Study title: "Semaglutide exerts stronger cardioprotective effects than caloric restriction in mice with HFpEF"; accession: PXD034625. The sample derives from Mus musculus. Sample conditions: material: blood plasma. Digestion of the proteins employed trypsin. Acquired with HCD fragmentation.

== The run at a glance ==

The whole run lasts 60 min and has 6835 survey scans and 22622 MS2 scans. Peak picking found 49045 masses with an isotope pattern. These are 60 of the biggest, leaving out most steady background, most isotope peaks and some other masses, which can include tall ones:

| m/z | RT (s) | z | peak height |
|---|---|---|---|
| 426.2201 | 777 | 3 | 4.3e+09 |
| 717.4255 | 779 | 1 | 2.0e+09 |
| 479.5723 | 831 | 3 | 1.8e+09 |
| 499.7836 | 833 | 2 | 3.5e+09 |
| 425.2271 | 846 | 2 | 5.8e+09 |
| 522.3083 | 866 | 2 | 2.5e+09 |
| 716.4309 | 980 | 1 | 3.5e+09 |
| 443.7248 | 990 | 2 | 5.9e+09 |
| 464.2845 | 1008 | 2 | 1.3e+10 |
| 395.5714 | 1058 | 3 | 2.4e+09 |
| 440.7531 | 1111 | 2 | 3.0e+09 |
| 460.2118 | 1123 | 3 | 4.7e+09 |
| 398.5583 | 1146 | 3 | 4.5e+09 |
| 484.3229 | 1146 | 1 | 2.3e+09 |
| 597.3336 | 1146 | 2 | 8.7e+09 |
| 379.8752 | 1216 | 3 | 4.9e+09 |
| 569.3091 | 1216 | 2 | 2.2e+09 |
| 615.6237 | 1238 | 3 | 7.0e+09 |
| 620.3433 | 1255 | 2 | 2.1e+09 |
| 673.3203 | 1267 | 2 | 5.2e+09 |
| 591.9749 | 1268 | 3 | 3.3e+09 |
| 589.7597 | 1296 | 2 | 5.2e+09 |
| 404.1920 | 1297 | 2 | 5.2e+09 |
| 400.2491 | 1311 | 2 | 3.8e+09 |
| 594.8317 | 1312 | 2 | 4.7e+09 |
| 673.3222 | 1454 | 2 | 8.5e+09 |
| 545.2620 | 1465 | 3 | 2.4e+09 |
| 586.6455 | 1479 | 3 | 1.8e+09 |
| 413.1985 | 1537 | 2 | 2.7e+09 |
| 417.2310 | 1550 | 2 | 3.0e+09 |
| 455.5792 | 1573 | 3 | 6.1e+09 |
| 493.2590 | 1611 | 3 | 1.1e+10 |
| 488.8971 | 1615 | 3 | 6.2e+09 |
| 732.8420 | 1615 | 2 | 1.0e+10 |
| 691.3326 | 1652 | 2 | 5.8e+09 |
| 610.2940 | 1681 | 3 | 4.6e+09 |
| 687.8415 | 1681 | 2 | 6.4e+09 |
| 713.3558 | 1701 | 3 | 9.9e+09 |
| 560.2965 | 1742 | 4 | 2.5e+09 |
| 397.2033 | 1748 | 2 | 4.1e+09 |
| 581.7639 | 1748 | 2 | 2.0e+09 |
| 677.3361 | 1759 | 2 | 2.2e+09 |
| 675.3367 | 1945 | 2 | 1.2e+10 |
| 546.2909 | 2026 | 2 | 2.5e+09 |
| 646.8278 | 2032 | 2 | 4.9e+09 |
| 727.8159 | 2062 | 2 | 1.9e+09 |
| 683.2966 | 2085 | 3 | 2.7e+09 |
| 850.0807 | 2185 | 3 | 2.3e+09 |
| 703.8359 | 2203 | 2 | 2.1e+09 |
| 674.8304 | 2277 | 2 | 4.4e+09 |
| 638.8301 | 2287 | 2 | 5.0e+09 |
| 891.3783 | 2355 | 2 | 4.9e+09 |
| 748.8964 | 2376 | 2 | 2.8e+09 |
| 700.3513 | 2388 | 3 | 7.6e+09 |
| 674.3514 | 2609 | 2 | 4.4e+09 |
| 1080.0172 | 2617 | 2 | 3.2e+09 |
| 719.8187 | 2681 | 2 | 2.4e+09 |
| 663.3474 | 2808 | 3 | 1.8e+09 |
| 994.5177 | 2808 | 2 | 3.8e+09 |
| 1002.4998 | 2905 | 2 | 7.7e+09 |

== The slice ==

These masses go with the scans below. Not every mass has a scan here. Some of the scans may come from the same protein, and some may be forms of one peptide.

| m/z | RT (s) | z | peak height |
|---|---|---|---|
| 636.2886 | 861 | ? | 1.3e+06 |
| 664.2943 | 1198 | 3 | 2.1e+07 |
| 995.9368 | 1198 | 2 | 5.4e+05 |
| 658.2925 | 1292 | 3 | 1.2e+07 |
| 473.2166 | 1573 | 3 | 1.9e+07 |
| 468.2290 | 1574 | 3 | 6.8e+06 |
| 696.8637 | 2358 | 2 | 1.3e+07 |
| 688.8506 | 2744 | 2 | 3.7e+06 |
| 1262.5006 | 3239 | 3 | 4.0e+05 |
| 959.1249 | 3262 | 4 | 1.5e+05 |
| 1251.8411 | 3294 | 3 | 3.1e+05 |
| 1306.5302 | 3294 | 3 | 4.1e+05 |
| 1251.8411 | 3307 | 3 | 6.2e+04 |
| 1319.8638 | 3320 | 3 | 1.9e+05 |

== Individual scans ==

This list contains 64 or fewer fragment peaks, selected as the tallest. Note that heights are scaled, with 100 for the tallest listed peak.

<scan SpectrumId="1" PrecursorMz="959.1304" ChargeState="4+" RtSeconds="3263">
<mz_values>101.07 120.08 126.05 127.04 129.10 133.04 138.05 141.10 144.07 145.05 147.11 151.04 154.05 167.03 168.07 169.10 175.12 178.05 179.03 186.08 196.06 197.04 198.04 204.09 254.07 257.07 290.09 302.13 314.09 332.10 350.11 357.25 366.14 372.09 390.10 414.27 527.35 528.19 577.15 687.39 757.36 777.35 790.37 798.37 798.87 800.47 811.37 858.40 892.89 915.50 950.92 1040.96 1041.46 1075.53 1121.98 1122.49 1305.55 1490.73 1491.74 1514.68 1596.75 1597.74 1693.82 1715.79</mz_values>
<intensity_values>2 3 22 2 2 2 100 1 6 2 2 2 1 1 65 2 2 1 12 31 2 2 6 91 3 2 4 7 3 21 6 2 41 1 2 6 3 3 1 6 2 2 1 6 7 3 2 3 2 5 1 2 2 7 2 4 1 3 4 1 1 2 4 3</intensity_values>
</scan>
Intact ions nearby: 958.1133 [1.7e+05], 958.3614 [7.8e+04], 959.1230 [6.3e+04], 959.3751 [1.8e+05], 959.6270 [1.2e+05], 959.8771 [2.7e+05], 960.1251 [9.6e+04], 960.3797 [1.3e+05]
Leading candidate: NSTLC[Carbamidomethyl]DLC[Carbamidomethyl]IGPLK with an N-glycan of about 2342 Da, composition not settled, taking the precursor as the M+1 isotope peak
Confidence: 90%
Alternative assignments: -
Source protein: Serotransferrin (Tf, Q921I1)
Marked peaks:
138.05 → ox HexNAc fragment
204.09 → ox HexNAc
168.07 → ox HexNAc-2H2O
366.14 → ox HexHexNAc
186.08 → ox HexNAc-H2O
1075.53 → y9
144.07 → ox HexNAc fragment
687.39 → y6
414.27 → y4
915.50 → y8
290.09 → ox NeuGc-H2O
1491.74 → Y0+i
1693.82 → Y1
800.47 → y7
1490.73 → Y0
528.19 → ox Hex2HexNAc
527.35 → y5
147.11 → y1
357.25 → y3
133.04 → immonium C(cam)
129.10 → y1-H2O

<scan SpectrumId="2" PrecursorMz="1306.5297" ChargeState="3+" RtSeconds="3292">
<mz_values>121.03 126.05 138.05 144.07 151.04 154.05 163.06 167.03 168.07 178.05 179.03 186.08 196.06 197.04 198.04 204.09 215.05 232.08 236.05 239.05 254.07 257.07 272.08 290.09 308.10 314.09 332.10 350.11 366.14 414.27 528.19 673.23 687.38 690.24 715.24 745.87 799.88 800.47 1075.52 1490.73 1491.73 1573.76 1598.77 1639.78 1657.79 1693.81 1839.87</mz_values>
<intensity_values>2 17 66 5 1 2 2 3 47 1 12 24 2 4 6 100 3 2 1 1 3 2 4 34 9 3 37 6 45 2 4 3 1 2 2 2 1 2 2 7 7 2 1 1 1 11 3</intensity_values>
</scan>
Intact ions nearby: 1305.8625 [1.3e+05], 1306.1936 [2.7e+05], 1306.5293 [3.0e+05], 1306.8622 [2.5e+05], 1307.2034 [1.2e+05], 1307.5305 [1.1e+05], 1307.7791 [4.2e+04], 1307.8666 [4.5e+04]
Leading candidate: NSTLC[Carbamidomethyl]DLC[Carbamidomethyl]IGPLK plus an N-glycan near 2425 Da; its composition is open, taking the precursor as the M+2 isotope peak
Confidence: 90%
Alternative assignments: -
Source protein: Serotransferrin (Tf, Q921I1)
Marked peaks:
204.09 → ox HexNAc
138.05 → ox HexNAc fragment
168.07 → ox HexNAc-2H2O
366.14 → ox HexHexNAc
186.08 → ox HexNAc-H2O
1693.81 → Y1
1491.73 → Y0+i
1490.73 → Y0
144.07 → ox HexNAc fragment
528.19 → ox Hex2HexNAc
1839.87 → Y1+Fuc
1075.52 → y9
414.27 → y4
800.47 → y7
745.87 → Y0²⁺
687.38 → y6

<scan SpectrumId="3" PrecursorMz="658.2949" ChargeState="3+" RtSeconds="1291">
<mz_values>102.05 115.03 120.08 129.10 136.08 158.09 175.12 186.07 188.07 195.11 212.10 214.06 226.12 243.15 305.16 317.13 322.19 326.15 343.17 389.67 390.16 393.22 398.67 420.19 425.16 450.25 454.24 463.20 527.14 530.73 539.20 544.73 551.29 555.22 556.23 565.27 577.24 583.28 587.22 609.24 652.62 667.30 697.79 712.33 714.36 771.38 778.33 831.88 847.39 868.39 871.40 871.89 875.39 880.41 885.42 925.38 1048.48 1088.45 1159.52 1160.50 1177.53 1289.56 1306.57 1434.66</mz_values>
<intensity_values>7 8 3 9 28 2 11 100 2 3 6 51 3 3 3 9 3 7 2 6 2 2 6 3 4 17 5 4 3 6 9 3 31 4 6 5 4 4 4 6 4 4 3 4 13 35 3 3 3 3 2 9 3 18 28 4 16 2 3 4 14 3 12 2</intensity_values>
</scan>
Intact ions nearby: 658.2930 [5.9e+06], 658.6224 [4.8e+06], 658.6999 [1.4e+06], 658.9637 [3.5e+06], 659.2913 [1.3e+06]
Leading candidate: not identified

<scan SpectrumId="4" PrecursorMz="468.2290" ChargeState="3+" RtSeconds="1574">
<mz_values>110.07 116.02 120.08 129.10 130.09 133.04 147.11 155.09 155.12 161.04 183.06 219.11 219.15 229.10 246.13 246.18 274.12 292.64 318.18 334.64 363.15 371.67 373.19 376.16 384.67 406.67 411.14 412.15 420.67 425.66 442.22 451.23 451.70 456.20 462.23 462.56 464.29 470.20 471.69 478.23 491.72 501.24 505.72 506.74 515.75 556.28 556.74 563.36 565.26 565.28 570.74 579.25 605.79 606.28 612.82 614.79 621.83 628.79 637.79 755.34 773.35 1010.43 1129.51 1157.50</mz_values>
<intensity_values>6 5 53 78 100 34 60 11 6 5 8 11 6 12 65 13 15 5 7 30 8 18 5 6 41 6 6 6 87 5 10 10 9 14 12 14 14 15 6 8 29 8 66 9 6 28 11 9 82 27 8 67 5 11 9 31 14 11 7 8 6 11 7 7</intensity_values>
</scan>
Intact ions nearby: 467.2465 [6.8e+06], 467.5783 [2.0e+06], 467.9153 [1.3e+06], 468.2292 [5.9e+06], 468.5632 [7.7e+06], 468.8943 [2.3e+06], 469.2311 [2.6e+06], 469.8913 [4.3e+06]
Leading candidate: C[Carbamidomethyl]LVEKGDVAFVK and a calcium ion in place of two protons (+37.947 Da), position not fixed by the fragments
Confidence: 90%
Alternative assignments: -
Source protein: Serotransferrin (Tf, Q921I1)
Marked peaks:
130.09 → y1-NH3
420.67 → b7²⁺
129.10 → y1-H2O
579.25 → b10²⁺
505.72 → b9²⁺
246.13 → a2
147.11 → y1
120.08 → immonium F
133.04 → a1
556.28 → y10-H2O²⁺
565.28 → y10²⁺
274.12 → b2
470.20 → b8²⁺
464.29 → y4
462.56 → precursor-NH3³⁺
621.83 → y11²⁺
246.18 → y2
462.23 → precursor-H2O³⁺
219.11 → int(AF)
628.79 → b11²⁺
1010.43 → b9
451.23 → y8²⁺
442.22 → y8-H2O²⁺
506.74 → y9-H2O²⁺
612.82 → y11-H2O²⁺
563.36 → y5
570.74 → b10-NH3²⁺
755.34 → y7-H2O
1157.50 → b10
1129.51 → a10
318.18 → int(VAF)
412.15 → b7-NH3²⁺
515.75 → y9²⁺
773.35 → y7
373.19 → b3

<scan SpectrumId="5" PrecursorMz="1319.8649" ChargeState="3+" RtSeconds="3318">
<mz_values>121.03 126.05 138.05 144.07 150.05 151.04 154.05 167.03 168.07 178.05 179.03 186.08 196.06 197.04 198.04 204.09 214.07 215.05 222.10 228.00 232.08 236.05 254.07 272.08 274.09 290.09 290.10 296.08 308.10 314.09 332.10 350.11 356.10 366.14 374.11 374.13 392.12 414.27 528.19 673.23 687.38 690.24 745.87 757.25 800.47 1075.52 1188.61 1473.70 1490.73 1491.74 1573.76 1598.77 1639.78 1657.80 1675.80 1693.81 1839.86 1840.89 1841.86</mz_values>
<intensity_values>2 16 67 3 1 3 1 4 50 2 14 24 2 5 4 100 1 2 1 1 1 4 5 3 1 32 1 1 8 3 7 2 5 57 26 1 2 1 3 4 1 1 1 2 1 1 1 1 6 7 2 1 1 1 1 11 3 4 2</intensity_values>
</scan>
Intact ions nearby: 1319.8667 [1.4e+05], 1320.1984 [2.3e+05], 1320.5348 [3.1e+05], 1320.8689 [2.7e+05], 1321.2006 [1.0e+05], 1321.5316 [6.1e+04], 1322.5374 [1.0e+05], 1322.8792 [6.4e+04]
Leading candidate: NSTLC[Carbamidomethyl]DLC[Carbamidomethyl]IGPLK carrying about 2465 Da of N-glycan of unsettled composition, taking the precursor as the M+2 isotope peak
Confidence: 90%
Alternative assignments: -
Source protein: Serotransferrin (Tf, Q921I1)
Marked peaks:
204.09 → ox HexNAc
138.05 → ox HexNAc fragment
366.14 → ox HexHexNAc
168.07 → ox HexNAc-2H2O
290.09 → ox NeuGc-H2O
186.08 → ox HexNAc-H2O
1693.81 → Y1
308.10 → ox NeuGc
1491.74 → Y0+i
1490.73 → Y0
144.07 → ox HexNAc fragment
528.19 → ox Hex2HexNAc
745.87 → Y0²⁺
687.38 → y6
1075.52 → y9
414.27 → y4
800.47 → y7
1188.61 → y10
274.09 → ox NeuAc-H2O

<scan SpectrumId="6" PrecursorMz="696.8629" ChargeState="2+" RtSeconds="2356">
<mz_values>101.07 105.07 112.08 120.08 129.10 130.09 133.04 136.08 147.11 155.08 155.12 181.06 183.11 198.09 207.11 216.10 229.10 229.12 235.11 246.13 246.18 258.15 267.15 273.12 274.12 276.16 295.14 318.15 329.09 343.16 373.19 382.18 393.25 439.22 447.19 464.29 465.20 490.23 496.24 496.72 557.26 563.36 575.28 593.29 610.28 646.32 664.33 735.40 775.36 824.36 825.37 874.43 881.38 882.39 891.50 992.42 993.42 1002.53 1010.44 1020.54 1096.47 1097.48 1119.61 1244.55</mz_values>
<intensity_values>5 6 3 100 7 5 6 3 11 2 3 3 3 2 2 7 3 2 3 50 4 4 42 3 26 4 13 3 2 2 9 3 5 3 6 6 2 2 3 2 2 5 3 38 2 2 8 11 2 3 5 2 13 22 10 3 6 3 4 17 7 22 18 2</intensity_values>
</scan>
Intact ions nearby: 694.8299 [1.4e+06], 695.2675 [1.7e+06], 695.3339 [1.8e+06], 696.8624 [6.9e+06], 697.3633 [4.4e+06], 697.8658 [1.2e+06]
Against scan 4, the neutral mass is about 9.95 Da lighter. Recurring here: scan 4's b2, b3, y1, y2, y4 and y5.
Leading candidate: C[Carbamidomethyl]LVEK[Formyl]GDVAFVK
Confidence: 90%
Alternative assignments: -
Source protein: Serotransferrin (Tf, Q921I1)
Marked peaks:
120.08 → immonium F
246.13 → a2
274.12 → b2
1119.61 → y10
1020.54 → y9
735.40 → y7
147.11 → y1
891.50 → y8
373.19 → b3
129.10 → y1-H2O
133.04 → a1
464.29 → y4
130.09 → y1-NH3
563.36 → y5
393.25 → y3
246.18 → y2
1002.53 → y9-H2O
229.12 → int(VE)
343.16 → int(EK[Formyl]G)

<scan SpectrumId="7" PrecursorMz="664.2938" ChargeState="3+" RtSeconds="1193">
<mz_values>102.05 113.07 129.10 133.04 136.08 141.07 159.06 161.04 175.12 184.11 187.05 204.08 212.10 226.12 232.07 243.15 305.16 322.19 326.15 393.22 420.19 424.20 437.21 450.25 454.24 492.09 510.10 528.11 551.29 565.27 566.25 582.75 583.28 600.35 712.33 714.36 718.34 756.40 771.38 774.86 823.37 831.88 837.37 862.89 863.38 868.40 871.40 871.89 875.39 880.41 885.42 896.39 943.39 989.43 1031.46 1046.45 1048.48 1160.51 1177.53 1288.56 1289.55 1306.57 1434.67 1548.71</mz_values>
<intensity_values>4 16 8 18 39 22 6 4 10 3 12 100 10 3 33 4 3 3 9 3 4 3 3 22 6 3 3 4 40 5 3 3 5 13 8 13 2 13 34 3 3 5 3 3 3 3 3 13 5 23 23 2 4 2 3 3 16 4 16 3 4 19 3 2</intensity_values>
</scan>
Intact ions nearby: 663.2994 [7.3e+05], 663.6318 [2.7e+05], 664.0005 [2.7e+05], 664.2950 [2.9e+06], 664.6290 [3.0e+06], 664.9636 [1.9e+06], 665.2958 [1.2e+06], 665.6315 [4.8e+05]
Leading candidate: C[Carbamidomethyl]APNNKEEYNGYTGAFR
Confidence: 99%
Alternative assignments: -
Source protein: Serotransferrin (Tf, Q921I1)
Marked peaks:
204.08 → a2
551.29 → y5
136.08 → immonium Y
771.38 → y7
232.07 → b2
885.42 → y8
880.41 → y15²⁺
450.25 → y4
1306.57 → y11
133.04 → a1
1177.53 → y10
1048.48 → y9
871.89 → y15-NH3²⁺
714.36 → y6
212.10 → int(PN)
175.12 → y1
326.15 → int(PNN)
712.33 → int(PNNKEE)
454.24 → int(PNNK)
583.28 → int(PNNKE)
831.88 → y14²⁺
943.39 → b8
1289.55 → y11-NH3
243.15 → int(NK)
102.05 → immonium E
1160.51 → y10-NH3
774.86 → y13²⁺
871.40 → y15-H2O²⁺
1434.67 → y12
305.16 → y2-NH3
823.37 → y14-NH3²⁺
322.19 → y2
868.40 → y8-NH3
393.22 → y3
184.11 → int(PN-CO)
1031.46 → y9-NH3
1288.56 → y11-H2O
1548.71 → y13

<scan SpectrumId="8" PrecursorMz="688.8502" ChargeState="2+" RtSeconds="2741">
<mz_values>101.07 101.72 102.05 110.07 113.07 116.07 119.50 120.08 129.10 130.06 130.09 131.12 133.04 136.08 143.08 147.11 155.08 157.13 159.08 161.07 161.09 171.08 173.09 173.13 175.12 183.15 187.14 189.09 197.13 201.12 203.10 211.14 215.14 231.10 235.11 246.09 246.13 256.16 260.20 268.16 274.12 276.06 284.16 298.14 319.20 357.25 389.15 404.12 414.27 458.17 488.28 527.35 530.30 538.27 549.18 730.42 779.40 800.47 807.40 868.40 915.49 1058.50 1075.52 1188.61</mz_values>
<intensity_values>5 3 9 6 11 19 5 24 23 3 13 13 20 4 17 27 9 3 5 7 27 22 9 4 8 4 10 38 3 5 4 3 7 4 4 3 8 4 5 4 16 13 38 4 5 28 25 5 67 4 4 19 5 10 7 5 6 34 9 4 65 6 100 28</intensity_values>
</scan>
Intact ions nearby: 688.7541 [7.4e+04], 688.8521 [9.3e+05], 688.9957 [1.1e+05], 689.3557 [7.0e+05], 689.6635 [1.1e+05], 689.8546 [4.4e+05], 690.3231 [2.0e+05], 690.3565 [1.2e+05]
Leading candidate: STLC[Carbamidomethyl]DLC[Carbamidomethyl]IGPLK
Confidence: 99%
Alternative assignments: -
Source protein: Serotransferrin (Tf, Q921I1)
Marked peaks:
1075.52 → y9
414.27 → y4
915.49 → y8
189.09 → b2
284.16 → b3-H2O
800.47 → y7
1188.61 → y10
357.25 → y3
161.09 → a2
147.11 → y1
389.15 → int(LC[Carbamidomethyl]D)
129.10 → y1-H2O
171.08 → b2-H2O
133.04 → immonium C(cam)
527.35 → y5
274.12 → int(LC[Carbamidomethyl])
276.06 → int(C[Carbamidomethyl]D)
130.09 → y1-NH3
187.14 → int(TL-CO)
538.27 → y9²⁺
155.08 → int(GP)
246.13 → int(LC[Carbamidomethyl]-CO)
549.18 → int(C[Carbamidomethyl]DLC[Carbamidomethyl])
215.14 → int(TL)
1058.50 → y9-NH3
260.20 → y2
183.15 → int(PL-CO)
268.16 → int(IGP)
211.14 → int(PL)
197.13 → int(TL-H2O)

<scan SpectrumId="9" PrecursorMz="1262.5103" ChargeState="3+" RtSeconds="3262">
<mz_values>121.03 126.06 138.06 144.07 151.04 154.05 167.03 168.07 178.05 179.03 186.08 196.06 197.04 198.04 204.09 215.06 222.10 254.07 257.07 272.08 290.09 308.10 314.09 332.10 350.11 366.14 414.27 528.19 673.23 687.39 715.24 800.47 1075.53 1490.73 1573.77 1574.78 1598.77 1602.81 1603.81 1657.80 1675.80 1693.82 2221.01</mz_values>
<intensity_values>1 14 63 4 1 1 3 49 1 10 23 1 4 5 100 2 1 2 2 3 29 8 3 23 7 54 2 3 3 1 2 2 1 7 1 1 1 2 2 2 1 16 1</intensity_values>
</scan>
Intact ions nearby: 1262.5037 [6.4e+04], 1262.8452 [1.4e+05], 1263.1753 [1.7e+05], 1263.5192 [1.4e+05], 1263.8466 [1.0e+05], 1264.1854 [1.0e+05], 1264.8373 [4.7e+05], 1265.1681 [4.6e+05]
Leading candidate: N[Glycan:HexNAc5Hex6NeuGc1]STLC[Carbamidomethyl]DLC[Carbamidomethyl]IGPLK
Confidence: 90%
Alternative assignments: -
Source protein: Serotransferrin (Tf, Q921I1)
Marked peaks:
204.09 → ox HexNAc
138.06 → ox HexNAc fragment
366.14 → ox HexHexNAc
168.07 → ox HexNAc-2H2O
290.09 → ox NeuGc-H2O
186.08 → ox HexNAc-H2O
1693.82 → Y1
308.10 → ox NeuGc
1490.73 → Y0
144.07 → ox HexNAc fragment
528.19 → ox Hex2HexNAc
800.47 → y7
414.27 → y4
2221.01 → Y4
687.39 → y6
1075.53 → y9

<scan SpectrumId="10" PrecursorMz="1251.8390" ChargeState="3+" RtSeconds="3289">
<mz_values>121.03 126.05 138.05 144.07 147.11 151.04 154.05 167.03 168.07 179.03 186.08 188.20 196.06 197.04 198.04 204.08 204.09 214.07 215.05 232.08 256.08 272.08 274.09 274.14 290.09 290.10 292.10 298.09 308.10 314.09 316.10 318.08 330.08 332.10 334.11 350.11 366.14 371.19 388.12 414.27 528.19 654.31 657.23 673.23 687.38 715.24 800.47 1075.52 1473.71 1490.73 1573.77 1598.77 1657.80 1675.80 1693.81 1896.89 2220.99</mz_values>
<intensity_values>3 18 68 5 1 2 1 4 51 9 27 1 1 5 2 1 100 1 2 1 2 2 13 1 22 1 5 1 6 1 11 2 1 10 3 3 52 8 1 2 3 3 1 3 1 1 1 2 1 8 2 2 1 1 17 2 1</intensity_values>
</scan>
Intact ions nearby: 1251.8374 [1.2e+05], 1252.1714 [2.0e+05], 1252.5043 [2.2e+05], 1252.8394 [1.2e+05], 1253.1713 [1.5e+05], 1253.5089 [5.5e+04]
Leading candidate: NSTLC[Carbamidomethyl]DLC[Carbamidomethyl]IGPLK with an N-glycan of about 2262 Da, composition not settled, taking the precursor as the M+1 isotope peak
Confidence: 90%
Alternative assignments: -
Source protein: Serotransferrin (Tf, Q921I1)
Marked peaks:
204.09 → ox HexNAc
138.05 → ox HexNAc fragment
366.14 → ox HexHexNAc
168.07 → ox HexNAc-2H2O
186.08 → ox HexNAc-H2O
290.09 → ox NeuGc-H2O
1693.81 → Y1
274.09 → ox NeuAc-H2O
1490.73 → Y0
308.10 → ox NeuGc
144.07 → ox HexNAc fragment
292.10 → ox NeuAc
528.19 → ox Hex2HexNAc
1896.89 → Y2
414.27 → y4
1075.52 → y9
687.38 → y6
800.47 → y7
147.11 → y1
657.23 → ox HexHexNAcNeuAc
2220.99 → Y4

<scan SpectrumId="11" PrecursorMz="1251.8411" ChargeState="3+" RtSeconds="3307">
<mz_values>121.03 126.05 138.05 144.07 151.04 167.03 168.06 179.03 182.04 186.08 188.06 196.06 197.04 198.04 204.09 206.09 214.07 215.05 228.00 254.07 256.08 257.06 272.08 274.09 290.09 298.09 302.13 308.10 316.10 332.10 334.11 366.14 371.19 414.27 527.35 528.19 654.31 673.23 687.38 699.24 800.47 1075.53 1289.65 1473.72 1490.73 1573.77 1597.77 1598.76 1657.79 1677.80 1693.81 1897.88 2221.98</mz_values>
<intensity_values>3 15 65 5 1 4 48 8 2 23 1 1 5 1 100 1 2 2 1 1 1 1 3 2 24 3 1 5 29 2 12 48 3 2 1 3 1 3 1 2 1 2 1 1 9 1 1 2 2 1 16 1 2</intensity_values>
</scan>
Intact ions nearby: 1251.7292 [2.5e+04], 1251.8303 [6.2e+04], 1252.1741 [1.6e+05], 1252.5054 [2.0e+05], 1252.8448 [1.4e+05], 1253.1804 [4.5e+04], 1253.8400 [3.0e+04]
Leading candidate: NSTLC[Carbamidomethyl]DLC[Carbamidomethyl]IGPLK, glycosylated (about 2262 Da of glycan, composition uncertain), taking the precursor as the M+1 isotope peak
Confidence: 90%
Alternative assignments: -
Source protein: Serotransferrin (Tf, Q921I1)
Marked peaks:
204.09 → ox HexNAc
138.05 → ox HexNAc fragment
366.14 → ox HexHexNAc
168.06 → ox HexNAc-2H2O
290.09 → ox NeuGc-H2O
186.08 → ox HexNAc-H2O
1693.81 → Y1
1490.73 → Y0
308.10 → ox NeuGc
144.07 → ox HexNAc fragment
528.19 → ox Hex2HexNAc
274.09 → ox NeuAc-H2O
414.27 → y4
1075.53 → y9
800.47 → y7
527.35 → y5
687.38 → y6
1289.65 → y11

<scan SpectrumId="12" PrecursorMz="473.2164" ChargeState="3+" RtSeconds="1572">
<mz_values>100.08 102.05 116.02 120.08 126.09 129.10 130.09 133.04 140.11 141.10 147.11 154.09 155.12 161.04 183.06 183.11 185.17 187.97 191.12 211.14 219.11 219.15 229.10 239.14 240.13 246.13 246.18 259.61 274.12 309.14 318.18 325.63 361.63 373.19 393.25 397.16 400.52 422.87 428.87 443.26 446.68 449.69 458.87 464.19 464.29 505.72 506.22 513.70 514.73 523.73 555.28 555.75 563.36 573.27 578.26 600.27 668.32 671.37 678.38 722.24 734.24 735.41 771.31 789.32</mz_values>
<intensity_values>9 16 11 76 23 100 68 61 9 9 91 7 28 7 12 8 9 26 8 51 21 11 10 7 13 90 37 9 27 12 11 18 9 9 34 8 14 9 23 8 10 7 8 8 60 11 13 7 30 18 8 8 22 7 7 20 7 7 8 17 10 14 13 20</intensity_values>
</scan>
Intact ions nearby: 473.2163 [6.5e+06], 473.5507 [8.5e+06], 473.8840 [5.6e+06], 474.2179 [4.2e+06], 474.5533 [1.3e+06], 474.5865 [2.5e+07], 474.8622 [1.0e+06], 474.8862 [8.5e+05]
Compared with scan 4, this peptide measures about 14.96 Da heavier. Shared peaks include scan 4's b2, b3, y1, y2, y4 and y5.
Leading candidate: C[Carbamidomethyl]LVEKGDVAFVK with an iron(III) ion in place of three protons (+52.911 Da) (unlocalised)
Confidence: 90%
Alternative assignments: -
Source protein: Serotransferrin (Tf, Q921I1)
Marked peaks:
129.10 → y1-H2O
147.11 → y1
246.13 → a2
120.08 → immonium F
130.09 → y1-NH3
133.04 → a1
464.29 → y4
246.18 → y2
393.25 → y3
274.12 → b2
563.36 → y5
219.11 → int(AF)
722.24 → b6-H2O
735.41 → y7
318.18 → int(VAF)
373.19 → b3
361.63 → b6-H2O²⁺
191.12 → int(AF-CO)
678.38 → y6

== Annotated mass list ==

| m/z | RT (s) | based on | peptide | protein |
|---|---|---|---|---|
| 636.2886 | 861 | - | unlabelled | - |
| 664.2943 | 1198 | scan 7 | C[Carbamidomethyl]APNNKEEYNGYTGAFR | Tf |
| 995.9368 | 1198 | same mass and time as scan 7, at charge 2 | C[Carbamidomethyl]APNNKEEYNGYTGAFR | Tf |
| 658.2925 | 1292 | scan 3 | unlabelled | - |
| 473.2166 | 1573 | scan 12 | C[Carbamidomethyl]LVEKGDVAFVK, carrying an iron(III) ion in place of three protons (+52.911 Da) at an undetermined site | Tf |
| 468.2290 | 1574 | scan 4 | C[Carbamidomethyl]LVEKGDVAFVK with a calcium ion in place of two protons (+37.947 Da) (unlocalised) | Tf |
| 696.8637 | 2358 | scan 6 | C[Carbamidomethyl]LVEK[Formyl]GDVAFVK | Tf |
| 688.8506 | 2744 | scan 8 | STLC[Carbamidomethyl]DLC[Carbamidomethyl]IGPLK | Tf |
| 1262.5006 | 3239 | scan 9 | N[Glycan:HexNAc5Hex6NeuGc1]STLC[Carbamidomethyl]DLC[Carbamidomethyl]IGPLK | Tf |
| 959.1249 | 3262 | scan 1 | NSTLC[Carbamidomethyl]DLC[Carbamidomethyl]IGPLK, glycosylated (about 2342 Da of glycan, composition uncertain), taking the precursor as the M+1 isotope peak | Tf |
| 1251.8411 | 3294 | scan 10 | NSTLC[Carbamidomethyl]DLC[Carbamidomethyl]IGPLK carrying about 2262 Da of N-glycan of unsettled composition, taking the precursor as the M+1 isotope peak | Tf |
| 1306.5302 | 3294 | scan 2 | NSTLC[Carbamidomethyl]DLC[Carbamidomethyl]IGPLK with an N-glycan of about 2425 Da, composition not settled, taking the precursor as the M+2 isotope peak | Tf |
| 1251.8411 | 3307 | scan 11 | NSTLC[Carbamidomethyl]DLC[Carbamidomethyl]IGPLK, glycosylated (about 2262 Da of glycan, composition uncertain), taking the precursor as the M+1 isotope peak | Tf |
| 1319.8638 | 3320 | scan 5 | NSTLC[Carbamidomethyl]DLC[Carbamidomethyl]IGPLK, glycosylated (about 2465 Da of glycan, composition uncertain), taking the precursor as the M+2 isotope peak | Tf |

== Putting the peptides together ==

- Scans 1, 2, 4, 5, 6, 7, 8, 9, 10, 11 and 12: 4 peptides of Serotransferrin (Tf, Q921I1). These scans cover residues 513-554 of its 697 residues.